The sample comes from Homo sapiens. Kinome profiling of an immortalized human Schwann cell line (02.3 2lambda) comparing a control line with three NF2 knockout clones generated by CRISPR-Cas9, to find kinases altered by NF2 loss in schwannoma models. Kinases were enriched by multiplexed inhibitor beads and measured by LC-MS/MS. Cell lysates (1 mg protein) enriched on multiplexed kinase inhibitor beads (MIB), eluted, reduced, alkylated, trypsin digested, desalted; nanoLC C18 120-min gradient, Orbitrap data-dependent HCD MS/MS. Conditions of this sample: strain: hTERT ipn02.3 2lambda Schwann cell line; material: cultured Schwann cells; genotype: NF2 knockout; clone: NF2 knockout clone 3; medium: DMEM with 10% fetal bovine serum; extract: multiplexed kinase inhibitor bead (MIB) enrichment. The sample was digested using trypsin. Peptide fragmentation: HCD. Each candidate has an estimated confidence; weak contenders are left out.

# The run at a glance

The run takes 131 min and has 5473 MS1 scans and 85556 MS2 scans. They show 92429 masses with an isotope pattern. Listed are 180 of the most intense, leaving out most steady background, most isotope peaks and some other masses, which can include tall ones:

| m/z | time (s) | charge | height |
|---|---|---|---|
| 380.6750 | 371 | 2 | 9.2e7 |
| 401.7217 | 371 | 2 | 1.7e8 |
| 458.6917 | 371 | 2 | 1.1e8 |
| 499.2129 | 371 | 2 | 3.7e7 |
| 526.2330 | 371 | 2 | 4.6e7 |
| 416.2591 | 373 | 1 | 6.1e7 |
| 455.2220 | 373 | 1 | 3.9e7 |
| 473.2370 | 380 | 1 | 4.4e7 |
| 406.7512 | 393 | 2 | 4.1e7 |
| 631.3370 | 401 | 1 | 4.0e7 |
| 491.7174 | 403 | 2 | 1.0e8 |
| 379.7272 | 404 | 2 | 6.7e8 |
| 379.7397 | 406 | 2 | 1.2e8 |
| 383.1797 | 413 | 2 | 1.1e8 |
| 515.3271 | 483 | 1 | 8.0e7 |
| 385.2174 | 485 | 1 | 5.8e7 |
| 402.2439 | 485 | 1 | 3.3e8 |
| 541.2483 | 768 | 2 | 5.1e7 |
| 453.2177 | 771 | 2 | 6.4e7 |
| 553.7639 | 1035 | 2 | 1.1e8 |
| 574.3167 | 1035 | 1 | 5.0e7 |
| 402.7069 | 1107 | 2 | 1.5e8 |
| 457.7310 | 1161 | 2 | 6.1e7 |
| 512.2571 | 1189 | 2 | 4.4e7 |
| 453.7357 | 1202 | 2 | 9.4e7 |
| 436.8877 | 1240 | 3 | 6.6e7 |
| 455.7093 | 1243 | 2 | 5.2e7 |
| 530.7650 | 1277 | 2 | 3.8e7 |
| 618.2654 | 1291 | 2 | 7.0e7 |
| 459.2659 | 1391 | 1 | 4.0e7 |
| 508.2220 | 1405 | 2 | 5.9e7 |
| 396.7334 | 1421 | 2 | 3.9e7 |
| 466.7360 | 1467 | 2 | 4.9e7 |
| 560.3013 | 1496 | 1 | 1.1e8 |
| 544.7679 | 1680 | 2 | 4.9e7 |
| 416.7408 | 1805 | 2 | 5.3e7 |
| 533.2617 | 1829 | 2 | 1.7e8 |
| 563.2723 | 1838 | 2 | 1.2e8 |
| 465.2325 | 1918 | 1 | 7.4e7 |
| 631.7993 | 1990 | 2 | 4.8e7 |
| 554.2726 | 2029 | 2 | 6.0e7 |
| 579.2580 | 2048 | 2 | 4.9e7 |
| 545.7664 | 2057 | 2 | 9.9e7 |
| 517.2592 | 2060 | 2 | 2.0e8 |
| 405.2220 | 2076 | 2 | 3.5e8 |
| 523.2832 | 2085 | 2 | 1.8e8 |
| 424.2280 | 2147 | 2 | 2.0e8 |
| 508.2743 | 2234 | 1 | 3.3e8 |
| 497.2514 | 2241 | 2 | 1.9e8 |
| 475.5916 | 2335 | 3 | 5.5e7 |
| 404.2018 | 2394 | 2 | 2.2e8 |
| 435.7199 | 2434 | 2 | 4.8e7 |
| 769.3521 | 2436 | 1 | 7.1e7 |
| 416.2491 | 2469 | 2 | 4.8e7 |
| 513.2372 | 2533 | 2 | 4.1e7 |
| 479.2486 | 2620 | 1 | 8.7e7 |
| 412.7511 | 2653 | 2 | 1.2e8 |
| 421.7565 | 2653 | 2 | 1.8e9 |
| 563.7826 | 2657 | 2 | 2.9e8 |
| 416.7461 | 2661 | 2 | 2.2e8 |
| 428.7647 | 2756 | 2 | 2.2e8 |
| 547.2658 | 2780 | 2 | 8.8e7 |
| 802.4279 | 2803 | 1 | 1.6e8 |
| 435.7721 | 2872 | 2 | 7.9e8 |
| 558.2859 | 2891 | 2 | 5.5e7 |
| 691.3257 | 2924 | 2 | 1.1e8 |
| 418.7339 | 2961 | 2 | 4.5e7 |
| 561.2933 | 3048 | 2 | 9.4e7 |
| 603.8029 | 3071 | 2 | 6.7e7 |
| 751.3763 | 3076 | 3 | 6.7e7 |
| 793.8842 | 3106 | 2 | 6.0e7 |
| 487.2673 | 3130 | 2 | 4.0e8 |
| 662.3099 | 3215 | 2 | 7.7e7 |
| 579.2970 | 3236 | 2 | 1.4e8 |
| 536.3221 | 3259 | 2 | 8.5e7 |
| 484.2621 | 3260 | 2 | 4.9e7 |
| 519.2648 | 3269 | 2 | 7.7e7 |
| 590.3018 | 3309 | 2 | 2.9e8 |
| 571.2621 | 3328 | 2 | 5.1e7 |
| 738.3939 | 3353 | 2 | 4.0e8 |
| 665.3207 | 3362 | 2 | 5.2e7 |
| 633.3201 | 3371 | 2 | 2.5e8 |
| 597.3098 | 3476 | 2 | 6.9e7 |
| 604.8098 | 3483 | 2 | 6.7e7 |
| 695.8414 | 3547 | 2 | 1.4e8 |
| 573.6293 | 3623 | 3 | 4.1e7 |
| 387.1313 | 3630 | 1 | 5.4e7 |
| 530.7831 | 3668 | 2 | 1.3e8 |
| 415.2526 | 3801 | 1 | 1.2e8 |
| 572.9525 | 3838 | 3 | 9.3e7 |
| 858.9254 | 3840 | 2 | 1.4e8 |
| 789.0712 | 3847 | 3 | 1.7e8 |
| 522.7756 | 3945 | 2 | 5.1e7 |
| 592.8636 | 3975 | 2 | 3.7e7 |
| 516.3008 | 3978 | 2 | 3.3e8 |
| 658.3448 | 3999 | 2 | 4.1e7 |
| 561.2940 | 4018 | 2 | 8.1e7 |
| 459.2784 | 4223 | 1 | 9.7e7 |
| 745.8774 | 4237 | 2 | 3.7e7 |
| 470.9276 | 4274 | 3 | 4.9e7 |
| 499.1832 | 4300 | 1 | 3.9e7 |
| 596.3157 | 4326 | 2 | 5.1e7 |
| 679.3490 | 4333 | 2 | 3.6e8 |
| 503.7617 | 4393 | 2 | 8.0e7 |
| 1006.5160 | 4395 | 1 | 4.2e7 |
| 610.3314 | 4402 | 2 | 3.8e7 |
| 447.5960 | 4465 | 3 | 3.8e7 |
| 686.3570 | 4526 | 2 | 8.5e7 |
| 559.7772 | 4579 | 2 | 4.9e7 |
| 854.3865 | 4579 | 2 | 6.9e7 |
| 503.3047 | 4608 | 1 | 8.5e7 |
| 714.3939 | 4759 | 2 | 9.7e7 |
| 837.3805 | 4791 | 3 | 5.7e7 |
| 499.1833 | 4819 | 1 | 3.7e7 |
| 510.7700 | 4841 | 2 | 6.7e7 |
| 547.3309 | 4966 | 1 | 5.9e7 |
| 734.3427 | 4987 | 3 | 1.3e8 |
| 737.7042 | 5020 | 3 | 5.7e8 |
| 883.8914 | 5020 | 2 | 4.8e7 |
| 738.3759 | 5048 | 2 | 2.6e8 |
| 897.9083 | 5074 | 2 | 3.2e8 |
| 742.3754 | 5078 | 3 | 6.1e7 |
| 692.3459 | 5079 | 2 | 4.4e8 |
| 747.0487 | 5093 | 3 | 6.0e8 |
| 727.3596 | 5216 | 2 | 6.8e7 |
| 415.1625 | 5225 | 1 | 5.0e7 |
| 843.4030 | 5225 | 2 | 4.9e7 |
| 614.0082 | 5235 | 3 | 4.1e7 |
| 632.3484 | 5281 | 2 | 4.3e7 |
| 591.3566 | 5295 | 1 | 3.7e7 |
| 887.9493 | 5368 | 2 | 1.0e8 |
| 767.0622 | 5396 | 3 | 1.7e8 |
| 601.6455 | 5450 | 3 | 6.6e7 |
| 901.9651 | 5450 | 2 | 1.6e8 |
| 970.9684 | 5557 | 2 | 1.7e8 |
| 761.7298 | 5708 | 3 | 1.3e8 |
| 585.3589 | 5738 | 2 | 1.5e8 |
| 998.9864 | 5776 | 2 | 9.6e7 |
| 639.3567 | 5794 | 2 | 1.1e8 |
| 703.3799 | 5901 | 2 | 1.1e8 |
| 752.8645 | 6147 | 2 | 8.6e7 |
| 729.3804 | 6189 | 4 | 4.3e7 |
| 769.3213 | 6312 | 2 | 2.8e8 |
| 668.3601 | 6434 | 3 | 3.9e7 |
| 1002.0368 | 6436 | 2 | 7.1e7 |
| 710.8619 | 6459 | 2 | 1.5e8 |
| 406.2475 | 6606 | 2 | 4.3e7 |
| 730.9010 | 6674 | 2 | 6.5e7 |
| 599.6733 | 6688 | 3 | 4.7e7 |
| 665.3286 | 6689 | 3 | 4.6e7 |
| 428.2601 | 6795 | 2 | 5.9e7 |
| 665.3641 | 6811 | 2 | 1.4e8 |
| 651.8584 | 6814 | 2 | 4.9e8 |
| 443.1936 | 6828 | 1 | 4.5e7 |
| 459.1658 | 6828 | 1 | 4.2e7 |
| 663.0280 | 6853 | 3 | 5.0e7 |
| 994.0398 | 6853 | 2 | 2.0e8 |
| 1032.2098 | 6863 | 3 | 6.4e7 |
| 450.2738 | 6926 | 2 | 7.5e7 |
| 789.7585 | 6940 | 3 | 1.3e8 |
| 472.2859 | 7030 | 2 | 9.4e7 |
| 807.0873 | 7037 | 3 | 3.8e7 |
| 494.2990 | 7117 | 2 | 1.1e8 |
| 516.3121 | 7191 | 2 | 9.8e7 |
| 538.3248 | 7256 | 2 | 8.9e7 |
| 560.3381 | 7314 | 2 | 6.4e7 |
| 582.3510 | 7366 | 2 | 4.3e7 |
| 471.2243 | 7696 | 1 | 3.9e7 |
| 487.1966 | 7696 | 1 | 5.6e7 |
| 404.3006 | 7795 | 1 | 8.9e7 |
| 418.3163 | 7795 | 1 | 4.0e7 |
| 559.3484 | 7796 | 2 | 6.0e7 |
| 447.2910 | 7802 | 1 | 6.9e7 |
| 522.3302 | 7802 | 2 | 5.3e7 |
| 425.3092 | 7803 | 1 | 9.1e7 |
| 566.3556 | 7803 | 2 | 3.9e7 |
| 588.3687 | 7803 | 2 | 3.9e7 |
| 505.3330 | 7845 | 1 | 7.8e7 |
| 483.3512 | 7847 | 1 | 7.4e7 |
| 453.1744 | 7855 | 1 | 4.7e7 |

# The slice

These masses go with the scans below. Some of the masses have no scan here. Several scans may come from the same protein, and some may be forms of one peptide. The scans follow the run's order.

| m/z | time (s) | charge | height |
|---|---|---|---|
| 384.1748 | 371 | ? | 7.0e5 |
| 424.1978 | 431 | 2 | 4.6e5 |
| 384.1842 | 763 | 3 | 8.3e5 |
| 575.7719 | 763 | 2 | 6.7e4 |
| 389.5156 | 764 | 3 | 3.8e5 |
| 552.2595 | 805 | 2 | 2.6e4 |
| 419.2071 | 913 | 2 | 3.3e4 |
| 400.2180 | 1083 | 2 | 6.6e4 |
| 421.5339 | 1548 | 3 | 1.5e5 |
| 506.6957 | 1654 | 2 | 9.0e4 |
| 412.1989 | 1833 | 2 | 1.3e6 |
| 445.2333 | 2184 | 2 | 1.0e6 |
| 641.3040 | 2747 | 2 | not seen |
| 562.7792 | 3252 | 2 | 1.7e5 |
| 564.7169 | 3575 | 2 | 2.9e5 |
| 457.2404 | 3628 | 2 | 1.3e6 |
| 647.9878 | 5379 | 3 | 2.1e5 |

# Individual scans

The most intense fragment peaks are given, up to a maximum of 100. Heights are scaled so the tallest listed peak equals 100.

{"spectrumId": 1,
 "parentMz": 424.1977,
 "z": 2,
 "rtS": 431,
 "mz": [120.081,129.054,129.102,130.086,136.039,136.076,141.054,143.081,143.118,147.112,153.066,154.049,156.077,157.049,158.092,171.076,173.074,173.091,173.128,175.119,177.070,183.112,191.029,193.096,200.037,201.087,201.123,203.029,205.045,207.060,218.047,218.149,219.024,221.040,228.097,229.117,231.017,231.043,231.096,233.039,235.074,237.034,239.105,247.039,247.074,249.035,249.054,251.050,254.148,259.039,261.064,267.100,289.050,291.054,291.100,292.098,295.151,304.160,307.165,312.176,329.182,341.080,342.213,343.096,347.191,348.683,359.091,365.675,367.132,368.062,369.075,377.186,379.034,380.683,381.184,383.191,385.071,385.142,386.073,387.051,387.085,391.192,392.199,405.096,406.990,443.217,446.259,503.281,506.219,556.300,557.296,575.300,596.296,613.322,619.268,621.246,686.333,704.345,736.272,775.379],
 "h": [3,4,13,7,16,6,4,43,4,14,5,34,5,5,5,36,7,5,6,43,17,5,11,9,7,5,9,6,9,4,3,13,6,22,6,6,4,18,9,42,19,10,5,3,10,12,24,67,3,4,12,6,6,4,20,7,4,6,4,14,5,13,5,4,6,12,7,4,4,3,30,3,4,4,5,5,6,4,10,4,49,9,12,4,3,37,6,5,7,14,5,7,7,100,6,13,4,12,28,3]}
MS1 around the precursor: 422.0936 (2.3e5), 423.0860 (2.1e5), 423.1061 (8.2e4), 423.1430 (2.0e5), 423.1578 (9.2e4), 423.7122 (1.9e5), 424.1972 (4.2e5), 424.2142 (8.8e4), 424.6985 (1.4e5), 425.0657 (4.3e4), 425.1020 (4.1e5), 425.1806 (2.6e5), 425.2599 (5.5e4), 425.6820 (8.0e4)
Identified fragments:
y1 175.119
y2 312.176
y3 443.217
y4 556.300
y5 613.322
y5++ 307.165
y6++ 380.683
b2 235.074
b3 292.098
y1-NH3 158.092
y2-NH3 295.151
y5-NH3 596.296
y6-CH4SO++ 348.683
b2-CH4SO 171.076
b3-CH4SO 228.097
prec-CH4SO++ 392.199
Peptide call: SM[Oxidation]GIMHR
Match confidence: 99%

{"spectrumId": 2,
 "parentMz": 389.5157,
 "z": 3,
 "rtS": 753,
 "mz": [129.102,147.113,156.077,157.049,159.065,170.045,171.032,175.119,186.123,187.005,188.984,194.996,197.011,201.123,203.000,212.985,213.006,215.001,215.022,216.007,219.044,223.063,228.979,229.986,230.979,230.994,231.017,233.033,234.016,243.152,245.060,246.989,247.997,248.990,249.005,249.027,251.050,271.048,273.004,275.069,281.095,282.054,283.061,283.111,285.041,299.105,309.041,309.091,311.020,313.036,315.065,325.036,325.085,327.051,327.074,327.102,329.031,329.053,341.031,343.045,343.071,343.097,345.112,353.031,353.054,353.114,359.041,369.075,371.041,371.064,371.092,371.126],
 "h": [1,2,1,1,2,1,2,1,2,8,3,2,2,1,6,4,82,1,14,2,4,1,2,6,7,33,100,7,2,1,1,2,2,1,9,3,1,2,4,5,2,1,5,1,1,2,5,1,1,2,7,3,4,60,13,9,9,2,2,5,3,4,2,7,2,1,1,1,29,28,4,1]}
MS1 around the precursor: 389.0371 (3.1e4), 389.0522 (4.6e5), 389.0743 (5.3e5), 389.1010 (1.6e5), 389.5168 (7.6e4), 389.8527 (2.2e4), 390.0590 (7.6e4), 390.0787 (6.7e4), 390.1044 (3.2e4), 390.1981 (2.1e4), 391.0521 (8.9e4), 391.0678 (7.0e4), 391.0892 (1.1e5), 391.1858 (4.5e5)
Identified fragments: no ion series assigned
Peptide call: no peptide assigned

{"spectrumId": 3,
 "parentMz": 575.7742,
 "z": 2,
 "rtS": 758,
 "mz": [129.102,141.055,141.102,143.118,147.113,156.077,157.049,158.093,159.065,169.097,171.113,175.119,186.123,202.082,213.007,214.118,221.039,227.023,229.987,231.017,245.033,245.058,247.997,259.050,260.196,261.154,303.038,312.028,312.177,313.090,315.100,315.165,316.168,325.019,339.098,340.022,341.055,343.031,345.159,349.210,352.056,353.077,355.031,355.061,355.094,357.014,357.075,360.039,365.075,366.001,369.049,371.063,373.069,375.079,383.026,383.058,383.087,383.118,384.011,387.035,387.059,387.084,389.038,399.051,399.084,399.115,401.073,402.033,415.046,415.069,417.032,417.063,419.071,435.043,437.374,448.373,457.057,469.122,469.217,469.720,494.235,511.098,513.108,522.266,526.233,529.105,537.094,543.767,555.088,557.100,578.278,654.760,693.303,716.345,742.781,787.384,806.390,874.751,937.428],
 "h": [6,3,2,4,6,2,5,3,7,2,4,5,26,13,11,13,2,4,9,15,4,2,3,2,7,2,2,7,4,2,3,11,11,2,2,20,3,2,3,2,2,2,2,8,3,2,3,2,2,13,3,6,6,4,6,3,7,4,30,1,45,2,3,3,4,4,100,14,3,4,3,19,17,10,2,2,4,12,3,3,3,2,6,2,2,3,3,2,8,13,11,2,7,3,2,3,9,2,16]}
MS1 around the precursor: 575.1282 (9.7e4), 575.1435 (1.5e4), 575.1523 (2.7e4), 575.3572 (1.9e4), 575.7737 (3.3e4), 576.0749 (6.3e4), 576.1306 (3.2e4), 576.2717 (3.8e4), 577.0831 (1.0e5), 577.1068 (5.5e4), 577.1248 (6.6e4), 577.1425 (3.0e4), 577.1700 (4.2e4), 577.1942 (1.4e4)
Identified fragments:
y1 175.119
y2 312.177
y4 578.278
y5 693.303
y6 806.390
y7 937.428
y7++ 469.217
b2 214.118
b3 345.159
y1-NH3 158.093
a2 186.123
y7++ M+1 469.720
Peptide call: NVMIDHEHR
Match confidence: 85%
Other candidates: something unlisted 15%

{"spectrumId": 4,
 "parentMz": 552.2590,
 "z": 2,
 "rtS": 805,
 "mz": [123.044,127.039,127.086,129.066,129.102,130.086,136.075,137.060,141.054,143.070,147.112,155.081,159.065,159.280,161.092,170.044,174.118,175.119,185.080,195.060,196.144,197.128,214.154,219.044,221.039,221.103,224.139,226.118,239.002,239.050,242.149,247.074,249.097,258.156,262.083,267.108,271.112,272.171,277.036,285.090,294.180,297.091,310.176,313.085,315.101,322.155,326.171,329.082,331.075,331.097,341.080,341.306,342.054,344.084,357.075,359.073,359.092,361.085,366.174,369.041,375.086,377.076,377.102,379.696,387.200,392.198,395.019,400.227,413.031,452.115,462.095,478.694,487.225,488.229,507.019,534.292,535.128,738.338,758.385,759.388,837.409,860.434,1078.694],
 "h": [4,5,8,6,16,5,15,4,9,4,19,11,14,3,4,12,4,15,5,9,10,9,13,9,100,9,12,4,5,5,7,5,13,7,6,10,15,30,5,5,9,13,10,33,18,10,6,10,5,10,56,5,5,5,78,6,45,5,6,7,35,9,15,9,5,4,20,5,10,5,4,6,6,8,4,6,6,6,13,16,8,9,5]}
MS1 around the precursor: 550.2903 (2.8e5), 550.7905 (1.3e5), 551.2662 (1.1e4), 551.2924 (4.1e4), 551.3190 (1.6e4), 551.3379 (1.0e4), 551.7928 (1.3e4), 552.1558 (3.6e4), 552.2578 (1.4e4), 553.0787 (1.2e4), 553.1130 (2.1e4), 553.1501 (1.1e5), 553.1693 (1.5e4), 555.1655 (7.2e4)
Identified fragments:
y1 147.112
y2 294.180
y6 738.338
y7 837.409
b2 267.108
b3 366.174
y1-H2O 129.102
y1-NH3 130.086
b2-H2O 249.097
Peptide call: EHVNNTDFK
Match confidence: 45%
Other candidates: something unlisted 55%

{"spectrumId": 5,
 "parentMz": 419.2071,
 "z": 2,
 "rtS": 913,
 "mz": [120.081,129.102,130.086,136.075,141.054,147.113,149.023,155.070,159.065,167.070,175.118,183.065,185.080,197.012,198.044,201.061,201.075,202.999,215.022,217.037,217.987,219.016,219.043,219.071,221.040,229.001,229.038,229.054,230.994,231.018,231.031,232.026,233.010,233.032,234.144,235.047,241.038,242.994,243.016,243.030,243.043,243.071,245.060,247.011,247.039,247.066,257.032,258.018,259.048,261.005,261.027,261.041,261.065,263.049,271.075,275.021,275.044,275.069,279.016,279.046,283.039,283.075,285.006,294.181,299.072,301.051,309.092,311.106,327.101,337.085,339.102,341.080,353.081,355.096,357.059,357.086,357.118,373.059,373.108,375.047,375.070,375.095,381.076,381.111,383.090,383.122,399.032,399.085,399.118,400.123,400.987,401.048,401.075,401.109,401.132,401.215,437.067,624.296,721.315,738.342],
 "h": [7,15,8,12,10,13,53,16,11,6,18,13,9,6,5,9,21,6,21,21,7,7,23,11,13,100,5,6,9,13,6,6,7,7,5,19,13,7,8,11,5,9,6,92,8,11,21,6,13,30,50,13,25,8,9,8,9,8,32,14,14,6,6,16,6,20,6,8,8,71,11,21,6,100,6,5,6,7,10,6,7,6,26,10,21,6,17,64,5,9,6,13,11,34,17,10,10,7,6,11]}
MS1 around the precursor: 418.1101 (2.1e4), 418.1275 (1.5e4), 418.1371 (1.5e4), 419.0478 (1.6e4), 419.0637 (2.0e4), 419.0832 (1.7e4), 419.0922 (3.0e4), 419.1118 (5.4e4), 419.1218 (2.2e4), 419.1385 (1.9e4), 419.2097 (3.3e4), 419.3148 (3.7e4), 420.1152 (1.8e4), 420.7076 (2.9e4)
Identified fragments:
y1 147.113
y2 294.181
y5 624.296
y6 738.342
y1-H2O 129.102
y1-NH3 130.086
y6-NH3 721.315
Imm-F 120.081
Peptide call: VNNTDFK
Match confidence: 60%
Other candidates: something unlisted 40%

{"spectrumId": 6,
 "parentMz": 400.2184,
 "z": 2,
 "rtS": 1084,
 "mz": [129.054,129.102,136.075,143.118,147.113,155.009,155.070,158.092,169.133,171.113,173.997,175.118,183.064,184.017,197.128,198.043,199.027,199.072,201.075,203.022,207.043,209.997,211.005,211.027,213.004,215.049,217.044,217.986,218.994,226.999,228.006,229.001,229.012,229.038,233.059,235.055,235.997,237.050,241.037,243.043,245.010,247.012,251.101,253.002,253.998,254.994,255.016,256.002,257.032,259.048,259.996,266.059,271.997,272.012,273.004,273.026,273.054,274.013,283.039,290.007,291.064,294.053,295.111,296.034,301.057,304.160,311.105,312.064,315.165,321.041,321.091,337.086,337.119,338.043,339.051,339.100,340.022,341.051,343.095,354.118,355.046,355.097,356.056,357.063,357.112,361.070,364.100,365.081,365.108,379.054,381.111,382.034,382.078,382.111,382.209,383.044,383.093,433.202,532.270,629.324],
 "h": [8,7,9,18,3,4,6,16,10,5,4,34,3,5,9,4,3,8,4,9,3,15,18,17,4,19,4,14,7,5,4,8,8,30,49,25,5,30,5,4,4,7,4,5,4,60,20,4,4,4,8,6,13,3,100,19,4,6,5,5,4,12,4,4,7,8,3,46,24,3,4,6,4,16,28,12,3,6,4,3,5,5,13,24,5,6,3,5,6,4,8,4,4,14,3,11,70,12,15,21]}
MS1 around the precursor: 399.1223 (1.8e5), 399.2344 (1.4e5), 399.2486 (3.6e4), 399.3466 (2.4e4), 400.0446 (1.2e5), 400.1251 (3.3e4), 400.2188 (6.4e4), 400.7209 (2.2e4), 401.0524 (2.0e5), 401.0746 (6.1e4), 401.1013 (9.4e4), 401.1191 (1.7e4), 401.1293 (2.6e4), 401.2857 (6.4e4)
Identified fragments:
y1 175.118
y2 304.160
y3 433.202
y4 532.270
y5 629.324
y5++ 315.165
b2 171.113
y1-NH3 158.092
a2 143.118
Peptide call: AVPVEER
Match confidence: 70%
Other candidates: something unlisted 30%

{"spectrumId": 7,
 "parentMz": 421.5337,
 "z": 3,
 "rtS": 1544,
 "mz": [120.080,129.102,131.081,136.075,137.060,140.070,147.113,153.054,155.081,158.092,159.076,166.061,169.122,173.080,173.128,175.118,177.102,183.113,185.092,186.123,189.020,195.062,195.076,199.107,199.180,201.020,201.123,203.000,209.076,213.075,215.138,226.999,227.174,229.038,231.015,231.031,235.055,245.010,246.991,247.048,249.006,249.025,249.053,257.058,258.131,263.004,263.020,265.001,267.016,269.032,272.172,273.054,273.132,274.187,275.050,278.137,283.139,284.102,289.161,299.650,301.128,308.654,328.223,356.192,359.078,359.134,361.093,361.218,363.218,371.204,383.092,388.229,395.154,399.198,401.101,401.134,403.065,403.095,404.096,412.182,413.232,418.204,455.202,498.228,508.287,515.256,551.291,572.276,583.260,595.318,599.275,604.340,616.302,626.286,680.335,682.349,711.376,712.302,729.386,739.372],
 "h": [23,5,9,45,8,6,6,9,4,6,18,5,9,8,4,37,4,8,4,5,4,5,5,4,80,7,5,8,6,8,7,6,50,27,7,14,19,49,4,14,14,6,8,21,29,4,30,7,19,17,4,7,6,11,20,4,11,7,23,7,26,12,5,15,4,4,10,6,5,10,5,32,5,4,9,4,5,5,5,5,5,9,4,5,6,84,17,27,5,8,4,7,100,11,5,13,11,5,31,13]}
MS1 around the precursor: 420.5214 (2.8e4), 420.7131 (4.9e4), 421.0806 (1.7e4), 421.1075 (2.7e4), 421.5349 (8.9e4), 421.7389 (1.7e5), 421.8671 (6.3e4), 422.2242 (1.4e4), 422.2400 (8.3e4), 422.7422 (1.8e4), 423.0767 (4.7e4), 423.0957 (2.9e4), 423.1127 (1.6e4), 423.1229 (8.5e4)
Identified fragments:
y1 175.118
y2 274.187
y3 388.229
y4 551.291
y5 680.335
b2 301.128
b4 455.202
b5 583.260
b6 712.302
y1-NH3 158.092
y3-NH3 371.204
a2 273.132
Imm-Y 136.075
Peptide call: YHPGQEYNVR
Match confidence: 95%

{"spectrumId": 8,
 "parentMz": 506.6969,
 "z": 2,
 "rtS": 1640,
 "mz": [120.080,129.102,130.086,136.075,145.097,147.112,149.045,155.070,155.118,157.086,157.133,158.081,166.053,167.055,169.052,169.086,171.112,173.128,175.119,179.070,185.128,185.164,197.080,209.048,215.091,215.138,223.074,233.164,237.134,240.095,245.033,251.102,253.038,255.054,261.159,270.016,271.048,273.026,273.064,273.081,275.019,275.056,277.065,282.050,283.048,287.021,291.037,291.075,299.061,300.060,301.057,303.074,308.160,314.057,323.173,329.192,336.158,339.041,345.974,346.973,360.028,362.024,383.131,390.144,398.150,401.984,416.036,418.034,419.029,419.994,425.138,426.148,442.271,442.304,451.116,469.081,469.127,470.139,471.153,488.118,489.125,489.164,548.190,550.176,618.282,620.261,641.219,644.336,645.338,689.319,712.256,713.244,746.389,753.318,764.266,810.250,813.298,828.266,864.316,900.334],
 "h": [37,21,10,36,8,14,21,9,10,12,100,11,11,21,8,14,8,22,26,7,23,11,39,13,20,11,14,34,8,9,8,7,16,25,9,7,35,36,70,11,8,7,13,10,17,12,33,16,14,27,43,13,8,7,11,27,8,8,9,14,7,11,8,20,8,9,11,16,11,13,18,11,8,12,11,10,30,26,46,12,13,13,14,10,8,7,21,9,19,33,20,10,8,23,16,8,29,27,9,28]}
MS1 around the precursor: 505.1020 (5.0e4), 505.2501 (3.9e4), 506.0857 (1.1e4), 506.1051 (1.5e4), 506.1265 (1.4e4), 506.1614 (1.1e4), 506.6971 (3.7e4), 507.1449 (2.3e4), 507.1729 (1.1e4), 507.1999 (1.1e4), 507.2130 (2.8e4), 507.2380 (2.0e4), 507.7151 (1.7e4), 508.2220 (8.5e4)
Identified fragments:
y1 166.053
y3 390.144
y4 550.176
y5 713.244
y6 828.266
b2 185.128
y6-CH4SO 764.266
y6-H2O 810.250
a2 157.133
Imm-Y 136.075
Peptide call: ALDYC[Carbamidomethyl]HSM[Oxidation]
Match confidence: 70%
Other candidates: something unlisted 30%

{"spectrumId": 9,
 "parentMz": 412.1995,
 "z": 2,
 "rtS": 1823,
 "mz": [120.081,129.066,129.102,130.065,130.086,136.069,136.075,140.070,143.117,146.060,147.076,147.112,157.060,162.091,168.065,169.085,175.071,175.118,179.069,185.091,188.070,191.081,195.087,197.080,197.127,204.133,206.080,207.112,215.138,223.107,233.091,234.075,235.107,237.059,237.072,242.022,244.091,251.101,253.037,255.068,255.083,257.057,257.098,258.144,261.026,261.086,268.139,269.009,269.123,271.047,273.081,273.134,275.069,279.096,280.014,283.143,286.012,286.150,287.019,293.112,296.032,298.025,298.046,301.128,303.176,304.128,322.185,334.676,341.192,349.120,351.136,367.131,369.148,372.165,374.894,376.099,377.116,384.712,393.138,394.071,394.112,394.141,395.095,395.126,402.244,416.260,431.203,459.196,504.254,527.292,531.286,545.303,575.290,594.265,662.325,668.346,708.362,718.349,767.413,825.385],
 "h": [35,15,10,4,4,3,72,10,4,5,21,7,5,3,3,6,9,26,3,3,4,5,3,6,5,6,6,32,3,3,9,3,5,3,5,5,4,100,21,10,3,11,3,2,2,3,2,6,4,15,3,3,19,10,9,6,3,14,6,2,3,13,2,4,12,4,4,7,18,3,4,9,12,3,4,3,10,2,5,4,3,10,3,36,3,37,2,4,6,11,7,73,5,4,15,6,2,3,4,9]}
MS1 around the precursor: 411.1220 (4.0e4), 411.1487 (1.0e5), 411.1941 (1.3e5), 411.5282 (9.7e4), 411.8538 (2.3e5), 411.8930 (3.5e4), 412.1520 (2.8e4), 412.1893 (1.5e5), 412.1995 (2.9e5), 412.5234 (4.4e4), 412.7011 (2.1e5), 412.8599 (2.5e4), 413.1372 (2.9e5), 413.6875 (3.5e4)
Identified fragments:
y1 147.112
y2 204.133
y5 545.303
y6 708.362
b2 279.096
b3 393.138
y1-H2O 129.102
y1-NH3 130.086
b2-H2O 261.086
a2 251.101
Imm-Y 136.075
Peptide call: DYNNIGK
Match confidence: 95%
Likely also present: ETSM[Oxidation]VHELNR, charge 3, m/z 411.19; its peaks: y1 175.118, y3 402.244, y4 531.286, y5 668.346, y6 767.413

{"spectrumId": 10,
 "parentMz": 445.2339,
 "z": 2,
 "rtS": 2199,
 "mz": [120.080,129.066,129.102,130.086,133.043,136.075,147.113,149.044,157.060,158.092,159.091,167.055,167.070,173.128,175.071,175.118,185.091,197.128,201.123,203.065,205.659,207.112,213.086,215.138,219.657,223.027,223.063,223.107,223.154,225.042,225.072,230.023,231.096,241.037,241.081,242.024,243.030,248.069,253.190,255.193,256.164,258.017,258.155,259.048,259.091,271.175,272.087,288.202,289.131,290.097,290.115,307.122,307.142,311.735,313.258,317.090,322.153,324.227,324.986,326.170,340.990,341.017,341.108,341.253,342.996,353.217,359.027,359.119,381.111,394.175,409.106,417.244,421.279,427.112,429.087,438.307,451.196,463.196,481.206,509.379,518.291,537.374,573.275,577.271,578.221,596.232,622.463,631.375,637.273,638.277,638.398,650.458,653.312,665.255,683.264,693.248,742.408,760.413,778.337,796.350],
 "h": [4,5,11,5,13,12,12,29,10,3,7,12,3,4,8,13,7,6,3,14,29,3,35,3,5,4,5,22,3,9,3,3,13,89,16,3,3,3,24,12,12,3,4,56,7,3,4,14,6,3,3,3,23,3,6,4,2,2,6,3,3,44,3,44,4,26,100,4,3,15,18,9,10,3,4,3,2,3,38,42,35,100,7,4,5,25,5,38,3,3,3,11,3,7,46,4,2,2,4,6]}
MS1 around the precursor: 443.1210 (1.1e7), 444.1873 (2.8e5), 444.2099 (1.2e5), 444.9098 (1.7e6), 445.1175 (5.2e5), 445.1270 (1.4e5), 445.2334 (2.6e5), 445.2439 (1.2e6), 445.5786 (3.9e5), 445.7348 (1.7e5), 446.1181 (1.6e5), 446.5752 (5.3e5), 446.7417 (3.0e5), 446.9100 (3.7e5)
Identified fragments:
y1 175.118
y2 288.202
y3 417.244
y6 760.413
b2 231.096
y1-NH3 158.092
y2-NH3 271.175
y6-H2O 742.408
b2-H2O 213.086
b3-H2O 326.170
Peptide call: ETIEELR
Match confidence: 45%
Other candidates: ETELELR 40%; EEETLLR 5%

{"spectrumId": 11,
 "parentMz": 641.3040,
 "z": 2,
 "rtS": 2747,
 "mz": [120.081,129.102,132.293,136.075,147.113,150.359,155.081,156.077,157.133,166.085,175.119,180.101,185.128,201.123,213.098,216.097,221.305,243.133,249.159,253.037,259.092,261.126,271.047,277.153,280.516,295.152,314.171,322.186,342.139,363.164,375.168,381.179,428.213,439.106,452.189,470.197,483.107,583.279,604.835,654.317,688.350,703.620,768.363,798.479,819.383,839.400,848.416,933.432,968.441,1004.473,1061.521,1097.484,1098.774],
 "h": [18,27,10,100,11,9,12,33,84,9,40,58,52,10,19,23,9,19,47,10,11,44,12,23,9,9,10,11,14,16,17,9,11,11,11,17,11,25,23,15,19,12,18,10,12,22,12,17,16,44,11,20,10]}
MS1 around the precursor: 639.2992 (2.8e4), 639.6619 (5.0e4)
Identified fragments:
y1 156.077
y2 213.098
y3 342.139
y4 470.197
y5 583.279
y6 654.317
y7 768.363
y8 839.400
y9 968.441
y10 1097.484
b2 185.128
b3 314.171
y4-H2O 452.189
a2 157.133
internal LQEG 428.213
Peptide call: ALEEANALQEGH
Match confidence: 99%

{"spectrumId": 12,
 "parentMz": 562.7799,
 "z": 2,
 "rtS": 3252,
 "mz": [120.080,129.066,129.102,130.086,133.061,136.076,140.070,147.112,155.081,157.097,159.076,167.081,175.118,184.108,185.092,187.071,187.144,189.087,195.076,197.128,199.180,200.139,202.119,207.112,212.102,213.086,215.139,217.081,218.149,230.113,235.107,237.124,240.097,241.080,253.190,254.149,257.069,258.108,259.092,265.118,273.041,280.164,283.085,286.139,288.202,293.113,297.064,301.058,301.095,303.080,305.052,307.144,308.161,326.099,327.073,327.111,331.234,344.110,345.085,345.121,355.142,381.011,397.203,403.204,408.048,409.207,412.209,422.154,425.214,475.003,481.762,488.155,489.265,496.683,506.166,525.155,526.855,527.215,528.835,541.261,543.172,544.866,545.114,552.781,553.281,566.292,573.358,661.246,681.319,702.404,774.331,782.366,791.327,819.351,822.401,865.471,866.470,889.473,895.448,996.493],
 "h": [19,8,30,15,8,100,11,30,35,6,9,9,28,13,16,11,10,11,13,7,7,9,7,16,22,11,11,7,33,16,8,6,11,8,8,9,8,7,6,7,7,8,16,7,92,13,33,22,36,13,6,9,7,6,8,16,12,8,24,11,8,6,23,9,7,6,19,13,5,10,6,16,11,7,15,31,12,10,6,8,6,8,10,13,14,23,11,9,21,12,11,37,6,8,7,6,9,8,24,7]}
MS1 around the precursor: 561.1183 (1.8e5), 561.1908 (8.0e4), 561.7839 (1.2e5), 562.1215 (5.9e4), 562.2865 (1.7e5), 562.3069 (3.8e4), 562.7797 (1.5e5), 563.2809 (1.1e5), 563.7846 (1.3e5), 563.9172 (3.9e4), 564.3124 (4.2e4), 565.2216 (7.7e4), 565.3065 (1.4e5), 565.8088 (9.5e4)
Identified fragments:
y1 175.118
y2 288.202
y4 566.292
y5 681.319
y6 782.366
y7 895.448
y8 996.493
b2 230.113
b2-H2O 212.102
b2-NH3 213.086
b5-H2O 541.261
b7-H2O 819.351
a2 202.119
Imm-Y 136.076
Peptide call: QTLTDYDIR
Match confidence: 99%

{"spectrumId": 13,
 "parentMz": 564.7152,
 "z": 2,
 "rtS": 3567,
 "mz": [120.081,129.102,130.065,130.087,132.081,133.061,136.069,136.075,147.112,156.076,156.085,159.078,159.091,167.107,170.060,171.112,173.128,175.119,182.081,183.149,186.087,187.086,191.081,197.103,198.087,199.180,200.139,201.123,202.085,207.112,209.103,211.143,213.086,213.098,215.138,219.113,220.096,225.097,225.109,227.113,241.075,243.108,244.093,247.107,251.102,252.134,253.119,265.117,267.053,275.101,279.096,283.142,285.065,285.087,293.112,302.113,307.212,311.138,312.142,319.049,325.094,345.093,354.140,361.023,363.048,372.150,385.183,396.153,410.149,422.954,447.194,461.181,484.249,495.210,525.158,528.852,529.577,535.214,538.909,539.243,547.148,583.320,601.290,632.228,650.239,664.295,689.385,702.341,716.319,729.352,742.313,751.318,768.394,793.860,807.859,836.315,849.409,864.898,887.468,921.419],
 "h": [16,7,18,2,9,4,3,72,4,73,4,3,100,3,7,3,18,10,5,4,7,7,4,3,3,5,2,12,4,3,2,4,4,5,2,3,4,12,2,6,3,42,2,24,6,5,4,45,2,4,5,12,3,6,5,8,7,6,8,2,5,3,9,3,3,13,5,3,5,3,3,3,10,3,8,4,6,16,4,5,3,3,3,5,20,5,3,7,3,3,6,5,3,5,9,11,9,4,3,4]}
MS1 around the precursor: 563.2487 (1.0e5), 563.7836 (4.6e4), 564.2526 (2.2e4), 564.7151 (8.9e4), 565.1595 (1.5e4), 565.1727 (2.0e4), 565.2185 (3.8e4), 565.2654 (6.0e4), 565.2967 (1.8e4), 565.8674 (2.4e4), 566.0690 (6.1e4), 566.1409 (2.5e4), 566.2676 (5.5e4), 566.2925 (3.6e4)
Identified fragments:
y1 156.076
y2 243.108
y3 372.150
y4 535.214
y5 650.239
y6 836.315
b2 293.112
y2-H2O 225.097
y3-H2O 354.140
y5-H2O 632.228
b2-H2O 275.101
b3-H2O 461.181
a2 265.117
internal DY-CO 251.102
internal DY 279.096
internal WD 302.113
Imm-Y 136.075
Imm-W 159.091
Peptide call: EYWDYESH
Match confidence: 99%

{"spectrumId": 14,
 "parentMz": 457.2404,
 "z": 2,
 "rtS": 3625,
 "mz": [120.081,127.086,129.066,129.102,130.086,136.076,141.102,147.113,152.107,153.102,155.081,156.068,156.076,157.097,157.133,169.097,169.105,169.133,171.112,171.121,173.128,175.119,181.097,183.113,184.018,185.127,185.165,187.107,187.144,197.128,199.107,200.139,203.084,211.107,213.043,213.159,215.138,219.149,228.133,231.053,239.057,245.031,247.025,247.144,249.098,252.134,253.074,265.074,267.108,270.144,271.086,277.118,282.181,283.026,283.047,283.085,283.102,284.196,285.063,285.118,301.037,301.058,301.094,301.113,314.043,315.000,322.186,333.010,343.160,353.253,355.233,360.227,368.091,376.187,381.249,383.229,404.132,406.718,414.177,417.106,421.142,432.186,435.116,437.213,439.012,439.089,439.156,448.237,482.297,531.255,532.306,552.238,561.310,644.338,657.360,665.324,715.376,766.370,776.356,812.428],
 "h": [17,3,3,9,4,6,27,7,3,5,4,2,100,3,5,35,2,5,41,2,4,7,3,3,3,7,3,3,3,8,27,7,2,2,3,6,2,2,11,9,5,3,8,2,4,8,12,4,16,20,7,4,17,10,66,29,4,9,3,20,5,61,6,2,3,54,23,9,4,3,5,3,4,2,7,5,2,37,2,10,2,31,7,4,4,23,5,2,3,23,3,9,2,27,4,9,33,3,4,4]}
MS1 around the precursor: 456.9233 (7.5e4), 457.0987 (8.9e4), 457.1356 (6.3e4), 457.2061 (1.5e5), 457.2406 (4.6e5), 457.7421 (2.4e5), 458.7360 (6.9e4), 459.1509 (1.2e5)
Identified fragments:
y1 156.076
y2 285.118
y3 432.186
y4 531.255
y5 644.338
y6 715.376
y7 812.428
y7++ 406.718
b2 199.107
b3 270.144
b4 383.229
b5 482.297
y2-H2O 267.108
y3-H2O 414.177
b2-H2O 181.097
b3-H2O 252.134
a2 171.112
a4 355.233
prec-H2O++ 448.237
internal PAL 282.181
internal ALV 284.196
internal LVF 360.227
internal VFE 376.187
internal PALV 381.249
internal PALVFE 657.360
Imm-F 120.081
Peptide call: TPALVFEH
Match confidence: 99%

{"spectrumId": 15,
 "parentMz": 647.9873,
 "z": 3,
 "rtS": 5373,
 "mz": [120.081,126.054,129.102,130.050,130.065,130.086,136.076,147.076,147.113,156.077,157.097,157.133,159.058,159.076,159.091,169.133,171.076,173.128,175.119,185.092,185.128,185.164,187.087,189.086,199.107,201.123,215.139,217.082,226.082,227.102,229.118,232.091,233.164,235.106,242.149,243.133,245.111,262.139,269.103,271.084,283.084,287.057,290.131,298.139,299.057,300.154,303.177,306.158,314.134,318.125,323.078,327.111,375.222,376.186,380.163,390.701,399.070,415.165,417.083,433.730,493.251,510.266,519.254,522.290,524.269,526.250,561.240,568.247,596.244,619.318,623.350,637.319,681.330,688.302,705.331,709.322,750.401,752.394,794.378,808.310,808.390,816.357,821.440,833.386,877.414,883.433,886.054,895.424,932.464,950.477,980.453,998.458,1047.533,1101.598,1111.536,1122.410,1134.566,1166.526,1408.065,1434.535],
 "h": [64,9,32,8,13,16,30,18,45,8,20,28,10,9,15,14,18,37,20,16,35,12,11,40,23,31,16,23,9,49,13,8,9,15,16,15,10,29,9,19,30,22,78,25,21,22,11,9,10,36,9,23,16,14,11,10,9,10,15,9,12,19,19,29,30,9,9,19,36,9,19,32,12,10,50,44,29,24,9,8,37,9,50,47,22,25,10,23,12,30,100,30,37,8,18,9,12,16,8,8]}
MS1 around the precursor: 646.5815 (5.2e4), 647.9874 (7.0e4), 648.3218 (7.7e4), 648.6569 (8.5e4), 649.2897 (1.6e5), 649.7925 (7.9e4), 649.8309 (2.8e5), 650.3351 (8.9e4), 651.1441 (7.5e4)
Identified fragments:
y1 147.113
y2 262.139
y3 375.222
y4 522.290
y5 637.319
y6 750.401
y7 821.440
y8 950.477
y9 1047.533
y9++ 524.269
y10 1134.566
b2 217.082
b5 596.244
b6 709.322
b7 808.390
b8 895.424
y1-H2O 129.102
y1-NH3 130.086
y2-NH3 245.111
y8-H2O 932.464
b8-H2O 877.414
a2 189.086
a5 568.247
a6 681.330
internal PEA 298.139
internal ALD 300.154
internal SPE 314.134
internal LDF 376.186
internal NQH 380.163
internal NQHL 493.251
internal PEALD 526.250
Imm-F 120.081
Peptide call: SENQHLVSPEALDFLDK
Match confidence: 99%

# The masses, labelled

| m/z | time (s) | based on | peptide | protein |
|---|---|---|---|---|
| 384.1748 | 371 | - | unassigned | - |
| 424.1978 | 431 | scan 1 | SM[Oxidation]GIMHR | CSNK2A1 (or a close relative) |
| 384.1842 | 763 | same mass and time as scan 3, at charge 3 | NVMIDHEHR | CSNK2A1 (or a close relative) |
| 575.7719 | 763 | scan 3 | NVMIDHEHR | CSNK2A1 (or a close relative) |
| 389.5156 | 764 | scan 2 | unassigned | - |
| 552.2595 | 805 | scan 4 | EHVNNTDFK (only a guess) | CSNK2A1 (or a close relative), if the peptide is right |
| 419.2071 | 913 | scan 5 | VNNTDFK (uncertain) | CSNK2A1 (or a close relative), if the peptide is right |
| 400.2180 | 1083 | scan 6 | AVPVEER (uncertain) | HNRNPUL2, if the peptide is right |
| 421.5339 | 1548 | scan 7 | YHPGQEYNVR | CSNK2A1 (or a close relative) |
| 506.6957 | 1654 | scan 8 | ALDYC[Carbamidomethyl]HSM[Oxidation] (uncertain) | CSNK2A1 (or a close relative), if the peptide is right |
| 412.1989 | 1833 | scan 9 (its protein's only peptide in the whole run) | DYNNIGK | SBNO1 (rests on one peptide) |
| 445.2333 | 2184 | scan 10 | ETIEELR (only a guess) | HOOK3, if the peptide is right |
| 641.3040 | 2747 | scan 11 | ALEEANALQEGH | STK17A |
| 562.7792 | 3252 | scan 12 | QTLTDYDIR | CSNK2A1 (or a close relative) |
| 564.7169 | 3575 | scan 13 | EYWDYESH | CSNK2A1 (or a close relative) |
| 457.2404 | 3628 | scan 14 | TPALVFEH | CSNK2A1 (or a close relative) |
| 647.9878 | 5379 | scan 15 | SENQHLVSPEALDFLDK | CSNK2A1 (or a close relative) |

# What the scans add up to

- Scans 1, 3, 7, 12, 13, 14 and 15: 7 peptides of Casein kinase II subunit alpha (CSNK2A1, P68400). These scans cover residues 22-29, 108-115, 126-134, 149-155, 161-169, 182-191 and 287-303 of its 391 residues. Each could also come from a close relative. Scans 4, 5 and 8 may belong here too.